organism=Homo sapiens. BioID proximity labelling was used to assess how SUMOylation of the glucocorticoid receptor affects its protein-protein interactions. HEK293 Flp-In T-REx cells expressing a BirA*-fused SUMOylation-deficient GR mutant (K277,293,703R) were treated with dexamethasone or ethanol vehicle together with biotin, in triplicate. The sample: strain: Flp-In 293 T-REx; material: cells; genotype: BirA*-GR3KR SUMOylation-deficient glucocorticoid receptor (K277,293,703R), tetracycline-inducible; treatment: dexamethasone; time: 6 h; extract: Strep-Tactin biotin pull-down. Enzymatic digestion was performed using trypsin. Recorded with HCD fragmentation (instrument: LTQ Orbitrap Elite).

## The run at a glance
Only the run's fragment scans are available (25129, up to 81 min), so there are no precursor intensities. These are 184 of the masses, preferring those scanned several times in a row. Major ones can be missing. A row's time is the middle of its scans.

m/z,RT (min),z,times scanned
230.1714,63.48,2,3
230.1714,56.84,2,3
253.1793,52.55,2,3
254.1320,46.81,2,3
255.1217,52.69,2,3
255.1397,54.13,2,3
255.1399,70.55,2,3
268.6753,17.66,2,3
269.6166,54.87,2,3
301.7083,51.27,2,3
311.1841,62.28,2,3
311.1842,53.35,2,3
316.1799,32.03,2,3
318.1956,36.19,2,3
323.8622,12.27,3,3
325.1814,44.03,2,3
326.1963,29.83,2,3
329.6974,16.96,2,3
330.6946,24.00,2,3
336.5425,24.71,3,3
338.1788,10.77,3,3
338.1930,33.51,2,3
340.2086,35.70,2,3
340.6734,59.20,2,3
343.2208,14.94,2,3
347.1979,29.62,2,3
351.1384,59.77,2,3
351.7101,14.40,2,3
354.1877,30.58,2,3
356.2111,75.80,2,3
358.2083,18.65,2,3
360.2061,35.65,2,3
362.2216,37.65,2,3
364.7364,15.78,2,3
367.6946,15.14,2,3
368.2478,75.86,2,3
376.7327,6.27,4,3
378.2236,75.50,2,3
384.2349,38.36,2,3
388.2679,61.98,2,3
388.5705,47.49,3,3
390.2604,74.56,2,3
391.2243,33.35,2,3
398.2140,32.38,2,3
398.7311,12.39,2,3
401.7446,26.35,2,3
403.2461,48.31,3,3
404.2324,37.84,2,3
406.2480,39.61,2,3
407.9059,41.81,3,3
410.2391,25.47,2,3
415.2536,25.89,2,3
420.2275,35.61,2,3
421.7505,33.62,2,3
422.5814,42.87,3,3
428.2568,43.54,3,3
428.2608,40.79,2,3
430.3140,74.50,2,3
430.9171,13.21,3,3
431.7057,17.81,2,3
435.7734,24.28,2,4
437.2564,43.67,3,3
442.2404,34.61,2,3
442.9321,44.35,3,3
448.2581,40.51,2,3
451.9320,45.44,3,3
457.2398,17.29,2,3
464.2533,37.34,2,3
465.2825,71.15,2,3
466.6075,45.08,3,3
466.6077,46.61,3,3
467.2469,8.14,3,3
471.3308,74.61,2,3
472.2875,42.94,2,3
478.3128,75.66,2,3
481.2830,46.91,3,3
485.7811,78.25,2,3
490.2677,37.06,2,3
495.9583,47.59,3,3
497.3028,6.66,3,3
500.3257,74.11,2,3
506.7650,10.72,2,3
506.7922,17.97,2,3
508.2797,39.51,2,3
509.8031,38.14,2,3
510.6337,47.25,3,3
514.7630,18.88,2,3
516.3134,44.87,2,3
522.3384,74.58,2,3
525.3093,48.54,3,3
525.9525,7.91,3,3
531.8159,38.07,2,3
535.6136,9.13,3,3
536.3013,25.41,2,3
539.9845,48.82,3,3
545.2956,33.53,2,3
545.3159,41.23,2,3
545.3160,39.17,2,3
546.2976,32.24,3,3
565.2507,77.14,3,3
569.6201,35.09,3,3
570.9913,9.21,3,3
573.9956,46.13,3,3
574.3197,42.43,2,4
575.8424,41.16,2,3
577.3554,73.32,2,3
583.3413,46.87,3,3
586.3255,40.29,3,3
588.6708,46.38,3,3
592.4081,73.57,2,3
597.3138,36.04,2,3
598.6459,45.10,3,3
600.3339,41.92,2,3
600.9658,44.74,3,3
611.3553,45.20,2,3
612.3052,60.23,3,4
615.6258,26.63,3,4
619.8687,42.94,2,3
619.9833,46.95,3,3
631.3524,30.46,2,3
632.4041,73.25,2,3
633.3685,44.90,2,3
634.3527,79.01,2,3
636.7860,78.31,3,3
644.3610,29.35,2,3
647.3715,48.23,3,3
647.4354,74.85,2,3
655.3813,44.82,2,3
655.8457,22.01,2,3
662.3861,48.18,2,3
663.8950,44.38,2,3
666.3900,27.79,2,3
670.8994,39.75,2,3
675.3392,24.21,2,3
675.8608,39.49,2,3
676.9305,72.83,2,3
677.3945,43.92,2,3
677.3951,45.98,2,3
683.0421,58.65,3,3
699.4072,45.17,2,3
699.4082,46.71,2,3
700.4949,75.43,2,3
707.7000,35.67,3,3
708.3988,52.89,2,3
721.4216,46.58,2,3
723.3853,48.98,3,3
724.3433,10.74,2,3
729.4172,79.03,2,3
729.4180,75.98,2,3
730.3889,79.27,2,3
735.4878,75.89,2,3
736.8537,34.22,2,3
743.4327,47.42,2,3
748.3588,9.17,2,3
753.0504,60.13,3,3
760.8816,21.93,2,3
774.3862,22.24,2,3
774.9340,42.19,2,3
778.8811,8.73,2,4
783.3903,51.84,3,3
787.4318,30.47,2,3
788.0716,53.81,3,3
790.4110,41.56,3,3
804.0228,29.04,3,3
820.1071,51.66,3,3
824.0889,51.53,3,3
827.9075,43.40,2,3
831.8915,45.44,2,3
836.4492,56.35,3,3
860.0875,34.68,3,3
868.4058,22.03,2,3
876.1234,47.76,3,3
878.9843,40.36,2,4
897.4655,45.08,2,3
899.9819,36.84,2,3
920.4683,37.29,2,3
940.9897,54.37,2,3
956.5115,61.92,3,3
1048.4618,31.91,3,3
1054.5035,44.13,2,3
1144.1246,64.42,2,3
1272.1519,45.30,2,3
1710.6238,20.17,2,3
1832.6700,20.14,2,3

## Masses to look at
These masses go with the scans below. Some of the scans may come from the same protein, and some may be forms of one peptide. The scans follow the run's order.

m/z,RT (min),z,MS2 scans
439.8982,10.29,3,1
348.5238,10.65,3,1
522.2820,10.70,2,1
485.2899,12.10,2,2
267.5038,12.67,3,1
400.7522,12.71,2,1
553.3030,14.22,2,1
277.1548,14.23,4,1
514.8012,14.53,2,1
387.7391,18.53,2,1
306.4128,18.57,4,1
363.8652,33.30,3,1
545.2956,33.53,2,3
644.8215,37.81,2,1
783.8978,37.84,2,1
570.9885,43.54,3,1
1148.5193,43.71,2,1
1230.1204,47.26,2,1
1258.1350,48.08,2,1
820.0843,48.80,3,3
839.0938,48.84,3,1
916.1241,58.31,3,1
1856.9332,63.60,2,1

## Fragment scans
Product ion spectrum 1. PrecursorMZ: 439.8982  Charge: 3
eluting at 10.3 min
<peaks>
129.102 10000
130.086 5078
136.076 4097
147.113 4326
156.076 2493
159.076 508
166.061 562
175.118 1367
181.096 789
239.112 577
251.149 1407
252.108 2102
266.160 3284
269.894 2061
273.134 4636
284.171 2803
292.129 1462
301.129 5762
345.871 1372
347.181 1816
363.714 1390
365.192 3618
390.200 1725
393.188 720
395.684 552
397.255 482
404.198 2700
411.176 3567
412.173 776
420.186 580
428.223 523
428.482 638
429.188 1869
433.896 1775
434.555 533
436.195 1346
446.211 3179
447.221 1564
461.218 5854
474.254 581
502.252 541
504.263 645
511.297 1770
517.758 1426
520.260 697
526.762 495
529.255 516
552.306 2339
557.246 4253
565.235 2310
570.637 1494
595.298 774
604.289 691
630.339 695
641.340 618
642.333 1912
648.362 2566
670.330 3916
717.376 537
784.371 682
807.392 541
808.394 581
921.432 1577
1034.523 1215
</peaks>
Ions assigned: y(1) = 147.11; y(2) = 284.17; y(3) = 397.26; y(4) = 511.30; y(5) = 648.36; b(2) = 301.13; b(3) = 429.19; b(4) = 557.25; b(5) = 670.33; b(6) = 807.39; b(6) 2+ = 404.20; b(7) = 921.43; b(7) 2+ = 461.22; b(8) = 1034.52; b(8) 2+ = 517.76; y(1)-H2O = 129.10; y(1)-NH3 = 130.09; y(2)-H2O = 266.16; b(3)-H2O = 411.18; b(6)-NH3 2+ = 395.68; a(2) = 273.13; a(5) = 642.33; p-H2O 3+ = 433.90; internal-LH = 251.15; internal-HN = 252.11; internal-YQ = 292.13; internal-LHN = 365.19; internal-YQQ = 420.19; internal-HNIH = 502.25; Imm-Y = 136.08
Likeliest peptide: HYQQLHNIHK (confidence 0.99)

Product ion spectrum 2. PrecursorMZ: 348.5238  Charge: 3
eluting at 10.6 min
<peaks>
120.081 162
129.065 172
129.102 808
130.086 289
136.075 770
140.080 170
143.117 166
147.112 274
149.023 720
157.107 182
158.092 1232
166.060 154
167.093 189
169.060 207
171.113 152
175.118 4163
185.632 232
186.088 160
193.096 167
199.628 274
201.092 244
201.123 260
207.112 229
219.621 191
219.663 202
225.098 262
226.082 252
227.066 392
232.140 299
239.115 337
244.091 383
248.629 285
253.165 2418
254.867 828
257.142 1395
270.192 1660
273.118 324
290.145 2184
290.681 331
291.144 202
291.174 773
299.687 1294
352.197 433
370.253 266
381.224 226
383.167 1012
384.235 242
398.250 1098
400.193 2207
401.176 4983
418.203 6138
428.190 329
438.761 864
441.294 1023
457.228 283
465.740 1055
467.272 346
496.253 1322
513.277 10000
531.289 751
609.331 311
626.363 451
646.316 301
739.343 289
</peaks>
Ions assigned: y(1) = 175.12; y(2) = 290.15; y(3) = 418.20; y(4) = 531.29; y(5) = 646.32; y(7) 2+ = 465.74; b(2) = 270.19; b(3) = 398.25; b(3) 2+ = 199.63; b(4) = 513.28; b(4) 2+ = 257.14; b(5) = 626.36; y(1)-H2O = 157.11; y(1)-NH3 = 158.09; y(2)-NH3 = 273.12; y(3)-H2O = 400.19; y(3)-NH3 = 401.18; y(3)-NH3 2+ = 201.09; y(7)-NH3 2+ = 457.23; b(2)-NH3 = 253.17; b(3)-NH3 = 381.22; b(4)-NH3 = 496.25; b(4)-NH3 2+ = 248.63; b(5)-NH3 = 609.33; a(3) = 370.25; internal-QD = 244.09
Likeliest peptide: LRQDLQDR (confidence 0.99)

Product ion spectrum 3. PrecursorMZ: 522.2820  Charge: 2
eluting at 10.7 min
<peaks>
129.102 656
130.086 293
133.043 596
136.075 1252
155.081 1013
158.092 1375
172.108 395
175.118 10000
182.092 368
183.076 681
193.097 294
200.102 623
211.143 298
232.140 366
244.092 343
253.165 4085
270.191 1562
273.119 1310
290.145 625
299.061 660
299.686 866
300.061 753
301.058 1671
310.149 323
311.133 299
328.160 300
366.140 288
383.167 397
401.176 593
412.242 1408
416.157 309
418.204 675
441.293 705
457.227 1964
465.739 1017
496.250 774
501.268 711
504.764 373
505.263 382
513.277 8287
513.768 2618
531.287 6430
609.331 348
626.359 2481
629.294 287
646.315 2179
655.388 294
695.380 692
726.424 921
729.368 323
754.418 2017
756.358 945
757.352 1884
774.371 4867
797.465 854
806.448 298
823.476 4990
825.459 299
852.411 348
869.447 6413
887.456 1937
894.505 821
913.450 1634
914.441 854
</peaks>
Same neutral mass as scan 2, at another charge and at about the same time. Recurring here: scan 2's b(4), b(5), y(1), y(2), y(3), y(4), y(5) and y(7) 2+.
Ions assigned: y(1) = 175.12; y(2) = 290.15; y(3) = 418.20; y(4) = 531.29; y(5) = 646.32; y(6) = 774.37; y(7) 2+ = 465.74; b(2) = 270.19; b(4) = 513.28; b(5) = 626.36; b(6) = 754.42; b(7) = 869.45; y(1)-NH3 = 158.09; y(2)-NH3 = 273.12; y(3)-NH3 = 401.18; y(5)-NH3 = 629.29; y(6)-H2O = 756.36; y(6)-NH3 = 757.35; y(7)-NH3 = 913.45; y(7)-NH3 2+ = 457.23; b(2)-NH3 = 253.17; b(4)-NH3 = 496.25; b(5)-NH3 = 609.33; b(7)-NH3 = 852.41; p-NH3 2+ = 513.77; internal-QD = 244.09
Likeliest peptide: LRQDLQDR (confidence 0.99)
Likely interfering peptide: QAQPSC[Carbamidomethyl]APASRPPAK [z=3] - b(2) = 200.10; b(3) = 328.16; y(6) = 655.39; y(7) = 726.42; y(8) = 823.48

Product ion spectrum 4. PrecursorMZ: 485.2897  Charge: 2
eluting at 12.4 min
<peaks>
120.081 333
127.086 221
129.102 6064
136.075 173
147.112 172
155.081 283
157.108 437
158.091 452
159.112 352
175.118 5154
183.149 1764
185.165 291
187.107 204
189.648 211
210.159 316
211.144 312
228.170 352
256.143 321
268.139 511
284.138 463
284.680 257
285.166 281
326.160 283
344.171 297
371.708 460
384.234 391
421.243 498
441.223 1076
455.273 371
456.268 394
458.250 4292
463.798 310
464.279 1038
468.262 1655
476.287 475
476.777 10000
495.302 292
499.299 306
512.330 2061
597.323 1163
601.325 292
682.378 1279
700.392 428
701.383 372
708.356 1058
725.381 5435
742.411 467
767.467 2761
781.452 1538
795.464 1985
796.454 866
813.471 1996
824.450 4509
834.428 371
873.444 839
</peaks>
Ions assigned: y(1) = 175.12; y(3) = 458.25; y(5) = 742.41; y(5) 2+ = 371.71; y(6) 2+ = 421.24; b(2) = 228.17; b(4) = 512.33; b(6) = 795.46; y(1)-H2O = 157.11; y(1)-NH3 = 158.09; y(2)-NH3 = 344.17; y(3)-NH3 = 441.22; y(4)-NH3 = 597.32; y(5)-NH3 = 725.38; y(6)-NH3 = 824.45; b(2)-H2O = 210.16; b(2)-NH3 = 211.14; b(4)-NH3 = 495.30; a(6) = 767.47; p-H2O 2+ = 476.29; p-NH3 2+ = 476.78; internal-PW-CO = 256.14; internal-PW = 284.14; internal-QR = 285.17; internal-VQR = 384.23
Likeliest peptide: KVQRPWR (confidence 0.95)

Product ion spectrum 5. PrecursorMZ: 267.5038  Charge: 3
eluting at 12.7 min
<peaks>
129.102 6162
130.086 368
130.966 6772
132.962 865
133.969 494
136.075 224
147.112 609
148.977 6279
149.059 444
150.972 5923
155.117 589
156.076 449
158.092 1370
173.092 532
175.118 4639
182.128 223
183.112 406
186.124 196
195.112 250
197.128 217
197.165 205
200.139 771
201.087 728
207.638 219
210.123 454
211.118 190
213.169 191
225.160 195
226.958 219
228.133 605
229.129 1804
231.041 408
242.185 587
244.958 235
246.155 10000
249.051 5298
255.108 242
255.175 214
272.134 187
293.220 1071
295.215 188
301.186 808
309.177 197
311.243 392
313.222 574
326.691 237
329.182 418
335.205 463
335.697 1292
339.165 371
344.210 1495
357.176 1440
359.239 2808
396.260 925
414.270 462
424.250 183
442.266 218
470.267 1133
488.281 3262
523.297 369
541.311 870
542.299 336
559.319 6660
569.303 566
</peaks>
Ions assigned: y(1) = 175.12; y(2) = 246.16; y(3) = 359.24; y(4) = 488.28; y(5) = 559.32; y(6) 2+ = 344.21; b(2) = 242.19; b(3) = 313.22; b(4) = 442.27; y(1)-NH3 = 158.09; y(2)-NH3 = 229.13; y(4)-H2O = 470.27; y(5)-H2O = 541.31; y(6)-H2O 2+ = 335.21; y(6)-NH3 2+ = 335.70; b(2)-NH3 = 225.16; b(3)-H2O = 295.22; b(4)-H2O = 424.25; a(4) = 414.27; internal-AE-CO = 173.09; internal-KA = 200.14; internal-AE = 201.09; internal-KAE = 329.18
Likeliest peptide: LKAEIAR (confidence 0.99)

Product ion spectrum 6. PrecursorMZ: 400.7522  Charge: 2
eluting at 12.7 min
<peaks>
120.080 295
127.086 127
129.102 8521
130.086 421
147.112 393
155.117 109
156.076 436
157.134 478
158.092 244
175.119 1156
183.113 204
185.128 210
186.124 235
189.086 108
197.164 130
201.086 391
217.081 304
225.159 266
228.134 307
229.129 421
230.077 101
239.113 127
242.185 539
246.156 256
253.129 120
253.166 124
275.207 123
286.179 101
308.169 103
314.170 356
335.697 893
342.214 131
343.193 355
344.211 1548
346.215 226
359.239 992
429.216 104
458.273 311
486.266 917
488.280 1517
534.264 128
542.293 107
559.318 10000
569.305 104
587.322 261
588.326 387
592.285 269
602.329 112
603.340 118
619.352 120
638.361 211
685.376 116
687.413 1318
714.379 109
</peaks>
Same neutral mass as scan 5, at another charge and at about the same time. The peaks in common include that scan's b(2), y(1), y(2), y(3), y(4), y(5) and y(6) 2+.
Ions assigned: y(1) = 175.12; y(2) = 246.16; y(3) = 359.24; y(4) = 488.28; y(5) = 559.32; y(6) = 687.41; y(6) 2+ = 344.21; b(2) = 242.19; y(1)-NH3 = 158.09; y(2)-NH3 = 229.13; y(3)-NH3 = 342.21; y(5)-NH3 = 542.29; y(6)-NH3 2+ = 335.70; b(2)-NH3 = 225.16; internal-IA-CO = 157.13; internal-IA = 185.13; internal-AE = 201.09; internal-AEI = 314.17
Likeliest peptide: LKAEIAR (confidence 0.99)

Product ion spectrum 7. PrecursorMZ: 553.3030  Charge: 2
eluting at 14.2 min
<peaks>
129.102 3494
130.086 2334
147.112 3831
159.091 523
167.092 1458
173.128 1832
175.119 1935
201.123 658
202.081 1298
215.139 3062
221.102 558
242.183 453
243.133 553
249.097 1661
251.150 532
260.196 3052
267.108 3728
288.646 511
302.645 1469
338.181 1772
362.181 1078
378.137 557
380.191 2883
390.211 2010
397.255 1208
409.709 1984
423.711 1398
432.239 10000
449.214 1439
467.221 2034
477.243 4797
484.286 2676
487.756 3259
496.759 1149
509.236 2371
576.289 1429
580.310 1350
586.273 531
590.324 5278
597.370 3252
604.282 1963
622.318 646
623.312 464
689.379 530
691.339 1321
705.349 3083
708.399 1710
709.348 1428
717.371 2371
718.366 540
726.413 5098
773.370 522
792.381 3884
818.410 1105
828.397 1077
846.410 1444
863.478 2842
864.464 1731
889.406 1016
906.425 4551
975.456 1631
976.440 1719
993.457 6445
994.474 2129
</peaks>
Ions assigned: y(1) = 147.11; y(2) = 260.20; y(3) = 397.26; y(4) = 484.29; y(5) = 597.37; y(6) = 726.41; y(7) = 863.48; y(7) 2+ = 432.24; y(8) 2+ = 496.76; b(2) = 243.13; b(3) = 380.19; b(4) = 509.24; b(5) = 622.32; b(6) = 709.35; b(7) = 846.41; b(7) 2+ = 423.71; y(1)-H2O = 129.10; y(1)-NH3 = 130.09; y(2)-H2O = 242.18; y(6)-H2O = 708.40; y(8)-H2O 2+ = 487.76; b(3)-H2O = 362.18; b(6)-H2O = 691.34; b(7)-H2O = 828.40; a(2) = 215.14; a(7) = 818.41; internal-EH-H2O = 249.10; internal-HL = 251.15; internal-EH = 267.11; internal-ISH = 338.18; internal-HEIS = 467.22
Likeliest peptide: LEHEISHLK (confidence 0.99)
Likely interfering peptide: ISNSDLSGSAR [z=2] - y(1) = 175.12; b(2) = 201.12; y(4) = 390.21; y(5) = 477.24; y(6) = 590.32; y(7) = 705.35; y(8) = 792.38; y(9) = 906.43; y(10) = 993.46

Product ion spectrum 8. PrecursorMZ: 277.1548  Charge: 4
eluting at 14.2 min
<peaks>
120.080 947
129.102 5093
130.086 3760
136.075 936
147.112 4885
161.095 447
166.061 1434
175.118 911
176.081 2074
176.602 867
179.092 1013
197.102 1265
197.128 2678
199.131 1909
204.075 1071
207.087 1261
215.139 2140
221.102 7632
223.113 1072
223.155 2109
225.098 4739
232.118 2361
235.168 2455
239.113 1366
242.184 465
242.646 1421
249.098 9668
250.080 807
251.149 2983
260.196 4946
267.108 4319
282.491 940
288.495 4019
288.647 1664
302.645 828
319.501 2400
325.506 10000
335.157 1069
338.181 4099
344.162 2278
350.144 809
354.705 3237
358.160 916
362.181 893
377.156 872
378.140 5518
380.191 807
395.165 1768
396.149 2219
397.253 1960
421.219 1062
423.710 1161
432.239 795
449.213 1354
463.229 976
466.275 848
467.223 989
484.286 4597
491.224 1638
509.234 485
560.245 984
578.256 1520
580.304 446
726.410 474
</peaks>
Same neutral mass as scan 7, at another charge and at about the same time. The peaks in common include that scan's b(4), b(7) 2+, y(1), y(2), y(3), y(4), y(6) and y(7) 2+.
Ions assigned: y(1) = 147.11; y(2) = 260.20; y(3) = 397.25; y(3) 2+ = 199.13; y(4) = 484.29; y(4) 2+ = 242.65; y(6) = 726.41; y(7) 2+ = 432.24; y(7) 3+ = 288.50; b(3) = 380.19; b(4) = 509.23; b(7) 2+ = 423.71; y(1)-H2O = 129.10; y(1)-NH3 = 130.09; y(2)-H2O = 242.18; y(4)-H2O = 466.28; y(6)-H2O 2+ = 354.71; b(3)-H2O = 362.18; b(4)-H2O = 491.22; a(2) = 215.14; internal-ISH = 338.18; internal-EHE-H2O = 378.14; internal-EHE = 396.15; internal-HEIS = 467.22
Likeliest peptide: LEHEISHLK (confidence 0.99)

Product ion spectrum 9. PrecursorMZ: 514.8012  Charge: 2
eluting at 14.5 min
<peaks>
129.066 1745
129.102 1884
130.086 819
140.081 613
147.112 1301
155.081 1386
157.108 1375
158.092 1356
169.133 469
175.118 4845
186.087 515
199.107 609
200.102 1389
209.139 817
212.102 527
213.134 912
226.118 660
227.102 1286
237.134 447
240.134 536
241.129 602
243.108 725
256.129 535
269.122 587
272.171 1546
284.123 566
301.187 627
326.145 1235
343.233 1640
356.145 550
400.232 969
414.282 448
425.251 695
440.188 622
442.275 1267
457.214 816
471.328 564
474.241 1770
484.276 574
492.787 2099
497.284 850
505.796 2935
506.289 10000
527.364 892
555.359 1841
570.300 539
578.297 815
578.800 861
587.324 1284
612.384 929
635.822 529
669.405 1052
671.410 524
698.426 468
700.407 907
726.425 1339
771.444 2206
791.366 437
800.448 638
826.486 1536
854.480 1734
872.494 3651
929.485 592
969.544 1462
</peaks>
Ions assigned: y(1) = 175.12; y(5) = 474.24; y(6) = 587.32; y(7) = 700.41; y(8) = 771.44; y(9) = 872.49; b(4) = 442.28; b(5) = 555.36; b(6) = 612.38; b(7) = 669.41; b(8) = 726.43; b(9) = 854.48; y(1)-H2O = 157.11; y(1)-NH3 = 158.09; y(5)-NH3 = 457.21; y(6)-NH3 = 570.30; b(2)-NH3 = 241.13; b(4)-NH3 = 425.25; a(4) = 414.28; a(5) = 527.36; a(8) = 698.43; a(9) = 826.49; p-H2O 2+ = 505.80; p-NH3 2+ = 506.29; internal-GQ = 186.09; internal-GGQ = 243.11
Likeliest peptide: RTALLGGGQR (confidence 0.99)

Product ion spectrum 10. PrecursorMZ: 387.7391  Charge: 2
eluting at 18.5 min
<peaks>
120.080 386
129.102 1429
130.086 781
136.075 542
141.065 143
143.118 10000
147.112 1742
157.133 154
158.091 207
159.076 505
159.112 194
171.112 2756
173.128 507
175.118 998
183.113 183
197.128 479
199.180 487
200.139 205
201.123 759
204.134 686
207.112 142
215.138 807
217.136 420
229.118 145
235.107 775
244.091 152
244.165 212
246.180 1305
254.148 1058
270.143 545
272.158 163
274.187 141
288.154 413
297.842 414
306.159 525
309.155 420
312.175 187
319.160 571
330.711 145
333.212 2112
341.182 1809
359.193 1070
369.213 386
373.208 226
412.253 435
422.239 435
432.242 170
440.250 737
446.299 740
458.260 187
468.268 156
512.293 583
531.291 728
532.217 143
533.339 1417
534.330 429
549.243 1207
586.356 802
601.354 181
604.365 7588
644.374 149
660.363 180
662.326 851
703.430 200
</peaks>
Ions assigned: y(1) = 147.11; y(2) = 246.18; y(3) = 333.21; y(4) = 446.30; y(6) = 604.37; y(7) = 703.43; b(2) = 171.11; y(1)-H2O = 129.10; y(1)-NH3 = 130.09; y(4)-NH3 2+ = 215.14; y(6)-H2O = 586.36; a(2) = 143.12; internal-AS-H2O = 141.07; internal-AS = 159.08; internal-SL-CO = 173.13; internal-SL-H2O = 183.11; internal-SL = 201.12; internal-ASL-H2O = 254.15; internal-SLS-H2O = 270.14; internal-ASL = 272.16; internal-SLS = 288.15; internal-ASLS = 359.19
Likeliest peptide: AVASLSVK (confidence 0.99)

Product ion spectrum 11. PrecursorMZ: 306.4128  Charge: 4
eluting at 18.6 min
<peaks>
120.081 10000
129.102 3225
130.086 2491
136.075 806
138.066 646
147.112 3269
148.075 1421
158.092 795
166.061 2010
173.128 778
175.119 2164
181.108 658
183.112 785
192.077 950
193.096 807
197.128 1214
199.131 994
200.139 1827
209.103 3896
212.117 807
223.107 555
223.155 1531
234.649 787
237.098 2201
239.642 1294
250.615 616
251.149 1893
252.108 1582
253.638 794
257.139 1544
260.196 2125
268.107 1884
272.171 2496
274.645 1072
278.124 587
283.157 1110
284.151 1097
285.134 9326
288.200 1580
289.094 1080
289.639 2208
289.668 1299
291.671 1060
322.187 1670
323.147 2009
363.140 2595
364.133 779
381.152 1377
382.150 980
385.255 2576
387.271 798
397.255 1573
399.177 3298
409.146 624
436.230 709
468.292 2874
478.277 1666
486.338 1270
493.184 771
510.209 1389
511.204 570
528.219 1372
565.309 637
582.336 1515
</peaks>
Ions assigned: y(1) = 147.11; y(2) = 260.20; y(3) = 397.26; y(3) 2+ = 199.13; y(4) = 468.29; y(4) 2+ = 234.65; y(5) = 582.34; y(5) 2+ = 291.67; b(2) = 285.13; b(3) = 399.18; b(4) = 528.22; y(1)-H2O = 129.10; y(1)-NH3 = 130.09; y(5)-NH3 = 565.31; y(5)-NH3 2+ = 283.16; b(3)-NH3 = 382.15; b(4)-H2O = 510.21; a(2) = 257.14; internal-AH-CO = 181.11; internal-AH = 209.10; internal-HI-CO = 223.16; internal-HI = 251.15; internal-HN = 252.11; internal-AHI = 322.19; internal-NAH = 323.15; internal-HNE-H2O = 363.14; internal-HNE = 381.15; internal-LNAH = 436.23; Imm-F = 120.08
Likeliest peptide: FHNELNAHIK (confidence 0.99)

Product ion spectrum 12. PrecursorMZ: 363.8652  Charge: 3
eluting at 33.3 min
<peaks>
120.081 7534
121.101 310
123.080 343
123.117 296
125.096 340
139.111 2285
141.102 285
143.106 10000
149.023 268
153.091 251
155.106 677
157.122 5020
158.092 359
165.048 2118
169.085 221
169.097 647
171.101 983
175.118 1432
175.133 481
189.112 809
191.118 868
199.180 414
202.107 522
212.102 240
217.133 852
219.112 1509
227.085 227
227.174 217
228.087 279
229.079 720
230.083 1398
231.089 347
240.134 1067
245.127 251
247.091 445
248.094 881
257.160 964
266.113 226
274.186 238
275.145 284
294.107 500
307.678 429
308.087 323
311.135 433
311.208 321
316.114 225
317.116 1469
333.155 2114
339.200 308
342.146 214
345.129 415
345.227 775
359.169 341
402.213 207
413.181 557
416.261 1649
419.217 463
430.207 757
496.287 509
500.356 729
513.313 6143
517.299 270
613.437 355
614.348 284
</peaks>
Ions assigned: y(1) = 175.12; y(2) = 274.19; y(3) = 345.23; y(4) = 416.26; y(5) = 513.31; y(5) 2+ = 257.16; b(2) = 219.11; b(3) = 333.16; b(4) = 430.21; y(1)-NH3 = 158.09; y(5)-NH3 = 496.29; b(4)-NH3 = 413.18; a(2) = 191.12; a(4) = 402.21; internal-PAA = 240.13; internal-PAAV = 339.20; internal-NPF = 359.17; Imm-F = 120.08
Likeliest peptide: FANPFPAAVR (confidence 0.99)

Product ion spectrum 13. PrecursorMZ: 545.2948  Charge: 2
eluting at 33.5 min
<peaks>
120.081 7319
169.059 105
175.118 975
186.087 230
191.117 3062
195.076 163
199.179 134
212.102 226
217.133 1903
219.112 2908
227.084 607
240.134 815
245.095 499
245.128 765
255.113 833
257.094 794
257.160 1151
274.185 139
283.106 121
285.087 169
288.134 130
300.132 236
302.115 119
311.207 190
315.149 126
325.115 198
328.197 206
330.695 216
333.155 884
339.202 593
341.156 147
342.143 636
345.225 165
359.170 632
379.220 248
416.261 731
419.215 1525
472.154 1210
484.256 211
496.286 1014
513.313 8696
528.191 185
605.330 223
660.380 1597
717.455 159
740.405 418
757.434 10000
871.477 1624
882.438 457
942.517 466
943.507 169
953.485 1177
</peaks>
The same neutral mass as scan 12, in a different charge state and at about the same time. The peaks in common include that scan's b(2), b(3), y(1), y(2), y(3), y(4), y(5) and y(5) 2+.
Ions assigned: y(1) = 175.12; y(2) = 274.19; y(3) = 345.23; y(4) = 416.26; y(5) = 513.31; y(5) 2+ = 257.16; y(6) = 660.38; y(6) 2+ = 330.70; y(7) = 757.43; y(7) 2+ = 379.22; y(8) = 871.48; y(9) = 942.52; b(2) = 219.11; b(3) = 333.16; y(3)-NH3 = 328.20; y(5)-NH3 = 496.29; y(7)-NH3 = 740.41; a(2) = 191.12; internal-AN = 186.09; internal-NP = 212.10; internal-PF-CO = 217.13; internal-PAA = 240.13; internal-PF = 245.13; internal-PAAV = 339.20; internal-NPF = 359.17; internal-PFPAA = 484.26; Imm-F = 120.08
Likeliest peptide: FANPFPAAVR (confidence 0.99)

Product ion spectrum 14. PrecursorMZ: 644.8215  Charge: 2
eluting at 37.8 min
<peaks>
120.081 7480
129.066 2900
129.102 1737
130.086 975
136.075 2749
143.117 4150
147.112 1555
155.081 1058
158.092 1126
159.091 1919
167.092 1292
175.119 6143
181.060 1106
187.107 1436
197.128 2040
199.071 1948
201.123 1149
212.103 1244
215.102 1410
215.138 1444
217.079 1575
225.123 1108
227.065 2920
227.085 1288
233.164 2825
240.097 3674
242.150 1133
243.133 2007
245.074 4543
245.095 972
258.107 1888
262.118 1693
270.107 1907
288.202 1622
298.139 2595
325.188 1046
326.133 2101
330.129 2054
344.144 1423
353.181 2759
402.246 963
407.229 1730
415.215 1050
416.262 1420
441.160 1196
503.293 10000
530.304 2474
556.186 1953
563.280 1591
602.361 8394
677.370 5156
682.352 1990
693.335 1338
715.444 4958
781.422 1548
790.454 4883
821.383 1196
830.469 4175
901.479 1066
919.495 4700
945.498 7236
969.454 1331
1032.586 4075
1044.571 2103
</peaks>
Ions assigned: y(1) = 175.12; y(2) = 288.20; y(3) = 416.26; y(4) = 503.29; y(5) = 602.36; y(6) = 715.44; y(7) = 830.47; y(8) = 945.50; y(9) = 1044.57; b(2) = 245.07; b(3) = 344.14; y(1)-NH3 = 158.09; y(7)-NH3 2+ = 407.23; b(2)-H2O = 227.07; b(3)-H2O = 326.13; b(4)-H2O = 441.16; b(5)-H2O = 556.19; a(2) = 217.08; internal-DVD = 330.13; internal-DLVS = 415.22
Likeliest peptide: EDVDDLVSQLR (confidence 0.99)

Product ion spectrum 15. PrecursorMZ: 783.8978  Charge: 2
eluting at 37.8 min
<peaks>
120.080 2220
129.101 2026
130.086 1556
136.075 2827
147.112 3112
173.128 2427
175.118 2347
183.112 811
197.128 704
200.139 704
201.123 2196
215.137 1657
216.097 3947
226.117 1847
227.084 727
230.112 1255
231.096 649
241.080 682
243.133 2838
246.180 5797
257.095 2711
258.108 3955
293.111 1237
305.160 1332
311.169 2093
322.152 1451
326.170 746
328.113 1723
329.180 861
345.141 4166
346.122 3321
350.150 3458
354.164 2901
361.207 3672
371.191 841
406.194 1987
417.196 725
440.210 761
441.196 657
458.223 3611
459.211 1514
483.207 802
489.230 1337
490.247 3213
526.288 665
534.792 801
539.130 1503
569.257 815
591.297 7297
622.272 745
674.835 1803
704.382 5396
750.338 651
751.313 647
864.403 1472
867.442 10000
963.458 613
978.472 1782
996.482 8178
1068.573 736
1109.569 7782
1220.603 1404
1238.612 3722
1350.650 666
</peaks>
Ions assigned: y(1) = 147.11; y(2) = 246.18; y(3) = 361.21; y(4) = 490.25; y(5) = 591.30; y(6) = 704.38; y(7) = 867.44; y(8) = 996.48; y(9) = 1109.57; y(10) = 1238.61; b(2) = 201.12; b(3) = 329.18; b(4) = 458.22; y(1)-H2O = 129.10; y(1)-NH3 = 130.09; y(8)-H2O = 978.47; y(10)-H2O = 1220.60; y(11)-H2O 2+ = 674.84; b(2)-H2O = 183.11; b(3)-H2O = 311.17; b(4)-H2O = 440.21; b(4)-NH3 = 441.20; a(2) = 173.13; internal-LT-H2O = 197.13; internal-LT = 215.14; internal-SQ = 216.10; internal-QE-CO = 230.11; internal-TE = 231.10; internal-EL = 243.13; internal-QE = 258.11; internal-EY = 293.11; internal-TED-H2O = 328.11; internal-SQE = 345.14; internal-TED = 346.12; internal-QEL = 371.19; internal-LEY = 406.19; Imm-Y = 136.08
Likeliest peptide: LSQELEYLTEDVK (confidence 0.99)

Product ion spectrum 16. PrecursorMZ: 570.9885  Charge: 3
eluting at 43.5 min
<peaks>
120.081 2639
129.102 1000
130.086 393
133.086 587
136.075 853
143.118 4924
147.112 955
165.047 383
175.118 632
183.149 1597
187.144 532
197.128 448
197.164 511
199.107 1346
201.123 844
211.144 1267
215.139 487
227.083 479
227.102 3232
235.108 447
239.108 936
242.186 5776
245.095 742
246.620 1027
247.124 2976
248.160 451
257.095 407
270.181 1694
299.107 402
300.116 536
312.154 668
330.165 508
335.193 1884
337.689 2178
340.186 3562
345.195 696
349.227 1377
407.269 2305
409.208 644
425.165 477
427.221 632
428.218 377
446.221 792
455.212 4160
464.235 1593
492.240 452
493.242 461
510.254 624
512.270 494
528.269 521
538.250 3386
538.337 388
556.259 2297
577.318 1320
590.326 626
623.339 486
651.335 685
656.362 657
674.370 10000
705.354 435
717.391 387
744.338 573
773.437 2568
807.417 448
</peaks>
Ions assigned: y(1) = 147.11; y(2) = 248.16; y(3) = 335.19; y(4) = 464.24; y(5) = 577.32; y(6) = 674.37; y(6) 2+ = 337.69; y(7) = 773.44; b(2) = 270.18; y(1)-H2O = 129.10; y(1)-NH3 = 130.09; y(4)-H2O = 446.22; y(6)-H2O = 656.36; b(3)-H2O = 349.23; b(7)-H2O = 807.42; a(1) = 143.12; a(2) = 242.19; internal-PL-CO = 183.15; internal-TI-CO = 187.14; internal-VP = 197.13; internal-PE-CO = 199.11; internal-PL = 211.14; internal-TI = 215.14; internal-PE = 227.10; internal-LDT-H2O = 312.15; internal-LDT = 330.17; internal-PEL = 340.19; internal-PELD = 455.21; internal-PLEST = 528.27; internal-PELDT = 556.26
Likeliest peptide: [Carbamidomethyl]-LVPELDTIVPLESTK (confidence 0.70)

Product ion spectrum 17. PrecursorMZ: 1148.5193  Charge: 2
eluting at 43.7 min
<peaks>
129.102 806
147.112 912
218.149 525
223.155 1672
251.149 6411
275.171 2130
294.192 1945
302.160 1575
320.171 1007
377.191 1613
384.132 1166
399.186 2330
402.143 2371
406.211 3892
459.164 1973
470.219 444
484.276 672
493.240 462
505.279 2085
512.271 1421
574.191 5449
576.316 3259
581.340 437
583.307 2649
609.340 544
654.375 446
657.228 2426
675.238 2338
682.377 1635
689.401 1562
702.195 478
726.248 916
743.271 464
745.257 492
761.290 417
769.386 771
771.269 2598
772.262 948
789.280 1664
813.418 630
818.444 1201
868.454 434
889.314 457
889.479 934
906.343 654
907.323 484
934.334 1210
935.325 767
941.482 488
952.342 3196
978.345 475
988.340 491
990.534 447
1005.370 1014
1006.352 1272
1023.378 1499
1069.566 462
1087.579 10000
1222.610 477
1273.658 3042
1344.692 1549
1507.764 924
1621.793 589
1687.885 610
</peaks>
Ions assigned: y(1) = 147.11; y(2) = 218.15; y(3) = 275.17; y(4) = 406.21; y(5) = 505.28; y(6) = 576.32; y(7) = 689.40; y(8) = 818.44; y(9) = 889.48; y(10) = 990.53; y(11) = 1087.58; y(12) = 1273.66; y(13) = 1344.69; y(14) = 1507.76; y(15) = 1621.79; b(2) = 251.15; b(3) = 402.14; b(4) = 459.16; b(5) = 574.19; b(6) = 675.24; b(7) = 789.28; b(8) = 952.34; b(9) = 1023.38; y(1)-H2O = 129.10; y(11)-H2O = 1069.57; b(3)-H2O = 384.13; b(6)-H2O = 657.23; b(7)-H2O = 771.27; b(8)-H2O = 934.33; b(8)-NH3 = 935.33; b(9)-H2O = 1005.37; b(9)-NH3 = 1006.35; a(2) = 223.16; a(7) = 761.29; internal-PTAE = 399.19; internal-PTAEI = 512.27; internal-PTAEIA = 583.31
Likeliest peptide: HLC[Trioxidation]GDTNYAWPTAEIAVMGAK (confidence 0.90)

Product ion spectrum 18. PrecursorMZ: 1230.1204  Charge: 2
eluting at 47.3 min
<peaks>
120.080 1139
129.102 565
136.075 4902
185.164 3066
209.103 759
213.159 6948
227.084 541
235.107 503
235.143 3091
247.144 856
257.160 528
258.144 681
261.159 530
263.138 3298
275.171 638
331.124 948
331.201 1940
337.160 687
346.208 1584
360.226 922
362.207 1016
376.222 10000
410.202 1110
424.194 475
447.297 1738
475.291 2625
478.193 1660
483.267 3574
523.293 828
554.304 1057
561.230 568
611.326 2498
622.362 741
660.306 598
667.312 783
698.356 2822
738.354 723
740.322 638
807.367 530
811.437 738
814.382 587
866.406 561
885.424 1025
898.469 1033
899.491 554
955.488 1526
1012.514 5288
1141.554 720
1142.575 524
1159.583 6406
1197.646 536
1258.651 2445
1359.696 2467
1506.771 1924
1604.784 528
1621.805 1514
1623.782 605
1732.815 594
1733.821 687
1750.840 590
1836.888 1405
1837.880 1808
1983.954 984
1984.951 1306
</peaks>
Ions assigned: y(2) = 275.17; y(3) = 346.21; y(4) = 483.27; y(5) = 554.30; y(6) = 611.33; y(7) = 698.36; y(8) = 811.44; y(9) = 898.47; y(10) = 955.49; y(11) = 1012.51; y(12) = 1159.58; y(13) = 1258.65; y(14) = 1359.70; y(15) = 1506.77; y(16) = 1621.81; y(18) = 1836.89; y(19) = 1983.95; b(2) = 213.16; b(3) = 376.22; b(4) = 475.29; b(5) = 622.36; y(1)-H2O = 129.10; y(2)-H2O = 257.16; y(2)-NH3 = 258.14; y(16)-NH3 = 1604.78; y(17)-NH3 = 1732.82; a(2) = 185.16; a(4) = 447.30; internal-AH = 209.10; internal-FS = 235.11; internal-VY-CO = 235.14; internal-VF = 247.14; internal-VY = 263.14; internal-SQD = 331.12; internal-HAQ = 337.16; internal-VYV = 362.21; internal-FSQD = 478.19; Imm-F = 120.08; Imm-Y = 136.08; y(17)-NH3 isotope = 1733.82; y(18) isotope = 1837.88; y(19) isotope = 1984.95
Likeliest peptide: LVYVFSQDFTVFGGSLSGAHAQK picked at isotope +1 (confidence 0.85) / LVYVFSQ[Deamidated]DFTVFGGSLSGAHAQK (confidence 0.05)
The extra dalton could be deamidation or an isotope peak.

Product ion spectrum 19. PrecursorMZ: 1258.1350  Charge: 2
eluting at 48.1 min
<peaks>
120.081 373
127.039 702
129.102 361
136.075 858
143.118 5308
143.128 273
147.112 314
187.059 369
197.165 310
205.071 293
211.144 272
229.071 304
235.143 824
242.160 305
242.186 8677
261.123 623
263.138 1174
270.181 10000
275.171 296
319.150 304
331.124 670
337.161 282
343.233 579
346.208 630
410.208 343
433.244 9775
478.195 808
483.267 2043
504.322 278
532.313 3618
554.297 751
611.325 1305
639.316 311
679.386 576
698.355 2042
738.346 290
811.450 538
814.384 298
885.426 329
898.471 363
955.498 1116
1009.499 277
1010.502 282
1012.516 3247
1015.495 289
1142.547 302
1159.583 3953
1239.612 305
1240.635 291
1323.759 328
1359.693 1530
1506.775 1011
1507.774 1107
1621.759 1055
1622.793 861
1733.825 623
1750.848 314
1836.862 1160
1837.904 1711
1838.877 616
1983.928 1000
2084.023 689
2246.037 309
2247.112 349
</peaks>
Ions assigned: y(1) = 147.11; y(2) = 275.17; y(3) = 346.21; y(4) = 483.27; y(5) = 554.30; y(6) = 611.33; y(7) = 698.36; y(8) = 811.45; y(9) = 898.47; y(10) = 955.50; y(11) = 1012.52; y(12) = 1159.58; y(14) = 1359.69; y(15) = 1506.78; y(18) = 1836.86; y(19) = 1983.93; b(2) = 270.18; b(3) = 433.24; b(4) = 532.31; b(5) = 679.39; b(8) = 1009.50; y(1)-H2O = 129.10; y(12)-NH3 = 1142.55; y(13)-H2O = 1240.64; b(10)-H2O = 1239.61; a(1) = 143.12; a(2) = 242.19; internal-VY-CO = 235.14; internal-VY = 263.14; internal-SQD = 331.12; internal-HAQ = 337.16; internal-YVF = 410.21; internal-FSQD = 478.20; Imm-F = 120.08; Imm-Y = 136.08; b(8) isotope = 1010.50; y(15) isotope = 1507.77
Likeliest peptide: [Carbamidomethyl]-LVYVFSQDFTVFGGSLSGAHAQK (confidence 0.75)

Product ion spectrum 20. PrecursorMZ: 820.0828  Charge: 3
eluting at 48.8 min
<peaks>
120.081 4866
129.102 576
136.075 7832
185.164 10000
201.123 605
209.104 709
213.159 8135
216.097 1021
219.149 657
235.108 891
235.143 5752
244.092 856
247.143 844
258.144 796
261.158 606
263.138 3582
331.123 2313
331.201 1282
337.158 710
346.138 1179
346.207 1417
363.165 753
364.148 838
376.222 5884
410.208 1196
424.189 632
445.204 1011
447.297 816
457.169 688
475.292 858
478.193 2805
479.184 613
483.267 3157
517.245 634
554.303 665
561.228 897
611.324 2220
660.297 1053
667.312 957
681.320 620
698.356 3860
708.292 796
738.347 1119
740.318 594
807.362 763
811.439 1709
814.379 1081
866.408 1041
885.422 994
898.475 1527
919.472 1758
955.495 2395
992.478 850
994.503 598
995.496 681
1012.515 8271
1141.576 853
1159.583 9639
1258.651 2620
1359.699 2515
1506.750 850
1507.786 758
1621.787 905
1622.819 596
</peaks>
Ions assigned: y(3) = 346.21; y(4) = 483.27; y(5) = 554.30; y(6) = 611.32; y(7) = 698.36; y(8) = 811.44; y(9) = 898.48; y(10) = 955.50; y(11) = 1012.52; y(12) = 1159.58; y(13) = 1258.65; y(14) = 1359.70; y(16) = 1621.79; y(19) 2+ = 992.48; b(2) = 213.16; b(3) = 376.22; b(4) = 475.29; y(1)-H2O = 129.10; y(2)-NH3 = 258.14; y(11)-H2O = 994.50; y(11)-NH3 = 995.50; y(12)-H2O = 1141.58; a(2) = 185.16; a(4) = 447.30; internal-TV = 201.12; internal-AH = 209.10; internal-SQ = 216.10; internal-VF-CO = 219.15; internal-FS = 235.11; internal-VY-CO = 235.14; internal-QD = 244.09; internal-VF = 247.14; internal-VY = 263.14; internal-SQD = 331.12; internal-HAQ = 337.16; internal-DFT-H2O = 346.14; internal-FSQ = 363.17; internal-DFT = 364.15; internal-YVF = 410.21; internal-FSQD = 478.19; Imm-F = 120.08; Imm-Y = 136.08
Likeliest peptide: LVYVFSQDFTVFGGSLSGAHAQK (confidence 0.99)

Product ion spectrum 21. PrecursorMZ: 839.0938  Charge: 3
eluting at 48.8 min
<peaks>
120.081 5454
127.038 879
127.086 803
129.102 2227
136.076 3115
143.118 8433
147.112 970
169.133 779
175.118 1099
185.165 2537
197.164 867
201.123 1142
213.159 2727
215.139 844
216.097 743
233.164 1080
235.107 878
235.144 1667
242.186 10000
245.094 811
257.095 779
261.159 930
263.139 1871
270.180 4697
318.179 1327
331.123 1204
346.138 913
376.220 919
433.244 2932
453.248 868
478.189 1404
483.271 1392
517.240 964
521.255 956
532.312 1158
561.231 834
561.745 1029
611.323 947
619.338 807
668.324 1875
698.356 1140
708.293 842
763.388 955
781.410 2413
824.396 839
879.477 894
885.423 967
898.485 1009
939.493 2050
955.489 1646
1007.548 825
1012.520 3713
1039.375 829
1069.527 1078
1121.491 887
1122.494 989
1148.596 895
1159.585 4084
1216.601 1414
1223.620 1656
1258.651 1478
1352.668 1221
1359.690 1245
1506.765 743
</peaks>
Relative to scan 20, this peptide measures about 57.03 Da heavier. Shared peaks include scan 20's y(4), y(6), y(7), y(10), y(11), y(12), y(13) and y(14). Moved by the same mass: scan 20's b(3) to 433.24, b(4) to 532.31.
Ions assigned: y(1) = 147.11; y(4) = 483.27; y(6) = 611.32; y(7) = 698.36; y(10) = 955.49; y(11) = 1012.52; y(12) = 1159.59; y(13) = 1258.65; y(14) = 1359.69; y(15) = 1506.77; b(2) = 270.18; b(3) = 433.24; b(4) = 532.31; y(1)-H2O = 129.10; a(1) = 143.12; a(2) = 242.19; internal-TV = 201.12; internal-SQ = 216.10; internal-FS = 235.11; internal-VY-CO = 235.14; internal-VY = 263.14; internal-SQD = 331.12; internal-FSQD = 478.19; Imm-F = 120.08; Imm-Y = 136.08
Likeliest peptide: [Carbamidomethyl]-LVYVFSQDFTVFGGSLSGAHAQK (confidence 0.70)

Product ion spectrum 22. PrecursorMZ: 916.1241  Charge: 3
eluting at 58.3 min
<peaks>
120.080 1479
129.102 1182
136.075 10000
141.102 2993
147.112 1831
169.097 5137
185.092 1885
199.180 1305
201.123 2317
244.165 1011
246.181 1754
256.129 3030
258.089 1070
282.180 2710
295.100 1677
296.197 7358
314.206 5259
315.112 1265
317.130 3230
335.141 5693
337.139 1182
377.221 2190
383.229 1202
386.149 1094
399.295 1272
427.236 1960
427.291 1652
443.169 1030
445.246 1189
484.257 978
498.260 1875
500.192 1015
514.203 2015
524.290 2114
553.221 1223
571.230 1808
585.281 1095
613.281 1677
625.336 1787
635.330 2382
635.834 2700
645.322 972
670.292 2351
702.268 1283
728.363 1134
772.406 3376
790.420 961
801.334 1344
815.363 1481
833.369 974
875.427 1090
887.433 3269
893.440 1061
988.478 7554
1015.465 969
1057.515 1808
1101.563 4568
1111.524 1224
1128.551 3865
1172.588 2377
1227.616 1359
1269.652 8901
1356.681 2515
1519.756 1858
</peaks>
Ions assigned: y(1) = 147.11; y(2) = 246.18; y(3) = 377.22; y(4) = 524.29; y(5) = 625.34; y(6) = 772.41; y(7) = 887.43; y(8) = 988.48; y(9) = 1101.56; y(11) = 1269.65; y(11) 2+ = 635.33; y(12) = 1356.68; y(13) = 1519.76; b(2) = 201.12; b(3) = 314.21; b(4) = 427.29; b(11) = 1057.52; b(12) = 1128.55; b(13) = 1227.62; y(1)-H2O = 129.10; y(17)-H2O 2+ = 893.44; b(3)-H2O = 296.20; a(4) = 399.30; internal-PA-CO = 141.10; internal-PA = 169.10; internal-SP = 185.09; internal-SPA = 256.13; internal-PC[Carbamidomethyl] = 258.09; internal-PAL = 282.18; internal-GPC[Carbamidomethyl] = 315.11; internal-PALT = 383.23; internal-GPC[Carbamidomethyl]A = 386.15; internal-PC[Carbamidomethyl]AGG = 443.17; internal-SLIM = 445.25; internal-PC[Carbamidomethyl]AGGA = 514.20; internal-PALTDF = 645.32; Imm-F = 120.08; Imm-Y = 136.08; y(11) 2+ isotope = 635.83
Likeliest peptide: ISLIMGPC[Carbamidomethyl]AGGAVYSPALTDFTFMVK (confidence 0.99)

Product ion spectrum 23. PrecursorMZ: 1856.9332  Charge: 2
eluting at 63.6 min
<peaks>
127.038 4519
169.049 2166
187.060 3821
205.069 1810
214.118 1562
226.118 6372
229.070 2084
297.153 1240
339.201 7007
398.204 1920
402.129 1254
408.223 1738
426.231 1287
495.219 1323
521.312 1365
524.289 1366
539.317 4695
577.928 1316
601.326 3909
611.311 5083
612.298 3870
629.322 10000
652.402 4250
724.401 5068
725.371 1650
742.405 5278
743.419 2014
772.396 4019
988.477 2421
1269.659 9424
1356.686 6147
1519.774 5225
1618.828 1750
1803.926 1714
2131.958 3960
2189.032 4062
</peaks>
Compared with scan 22, this peptide measures about 966.50 Da heavier. Recurring here: scan 22's y(4), y(6), y(8), y(11) and y(12).
Ions assigned: y(4) = 524.29; y(6) = 772.40; y(8) = 988.48; y(11) = 1269.66; y(12) = 1356.69; y(14) = 1618.83; y(21) = 2189.03; b(2) = 214.12; b(7) = 629.32; b(8) = 742.41; b(3)-H2O = 297.15; b(7)-H2O = 611.31; b(7)-NH3 = 612.30; b(8)-H2O = 724.40; b(8)-NH3 = 725.37; a(7) = 601.33; internal-PQ = 226.12; internal-IPQ = 339.20; internal-PQIS = 426.23; internal-PQISL = 539.32; internal-PQISLI = 652.40
Likeliest peptide: NVTASGVIPQISLIMGPC[Carbamidomethyl]AGGAVYSPALTDFTFMVK (confidence 0.90)

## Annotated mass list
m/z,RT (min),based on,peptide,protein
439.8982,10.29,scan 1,HYQQLHNIHK,TRPS1
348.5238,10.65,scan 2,LRQDLQDR,TPR
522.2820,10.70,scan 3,LRQDLQDR,TPR
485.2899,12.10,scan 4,KVQRPWR,PCCB
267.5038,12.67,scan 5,LKAEIAR,TPR (or a close relative)
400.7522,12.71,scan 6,LKAEIAR,TPR (or a close relative)
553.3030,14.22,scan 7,LEHEISHLK,TPR
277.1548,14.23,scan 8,LEHEISHLK,TPR
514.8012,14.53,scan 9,RTALLGGGQR,PCCB
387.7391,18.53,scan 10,AVASLSVK,TPR
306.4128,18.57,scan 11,FHNELNAHIK,TPR
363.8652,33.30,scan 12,FANPFPAAVR,PCCB
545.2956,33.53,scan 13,FANPFPAAVR,PCCB
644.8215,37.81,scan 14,EDVDDLVSQLR,TPR
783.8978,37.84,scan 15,LSQELEYLTEDVK,TPR
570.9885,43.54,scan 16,[Carbamidomethyl]-LVPELDTIVPLESTK (uncertain),"PCCB, if the peptide is right"
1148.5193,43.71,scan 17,HLC[Trioxidation]GDTNYAWPTAEIAVMGAK,PCCB
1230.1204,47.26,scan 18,LVYVFSQDFTVFGGSLSGAHAQK picked at isotope +1,PCCB
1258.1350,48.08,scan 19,[Carbamidomethyl]-LVYVFSQDFTVFGGSLSGAHAQK (uncertain),"PCCB, if the peptide is right"
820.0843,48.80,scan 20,LVYVFSQDFTVFGGSLSGAHAQK,PCCB
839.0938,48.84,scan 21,[Carbamidomethyl]-LVYVFSQDFTVFGGSLSGAHAQK (uncertain),"PCCB, if the peptide is right"
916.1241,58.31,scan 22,ISLIMGPC[Carbamidomethyl]AGGAVYSPALTDFTFMVK,PCCB
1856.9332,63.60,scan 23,NVTASGVIPQISLIMGPC[Carbamidomethyl]AGGAVYSPALTDFTFMVK,PCCB

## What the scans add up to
- Scans 2, 3, 5, 6, 7, 8, 10, 11, 14 and 15: 7 peptides of Nucleoprotein TPR (TPR, P12270). These scans cover residues 134-146, 275-284, 450-457, 844-852, 932-942, 1378-1384 and 1528-1535 of its 2363 residues. 1 of the peptides could also come from a close relative.
- Scans 4, 9, 12, 13, 17, 18, 20, 22 and 23: 7 peptides of Propionyl-CoA carboxylase beta chain, mitochondrial (PCCB, P05166). These scans cover residues 44-53, 118-140, 183-218, 446-466, 490-499 and 526-532 of its 539 residues. Scans 16, 19 and 21 may belong here too.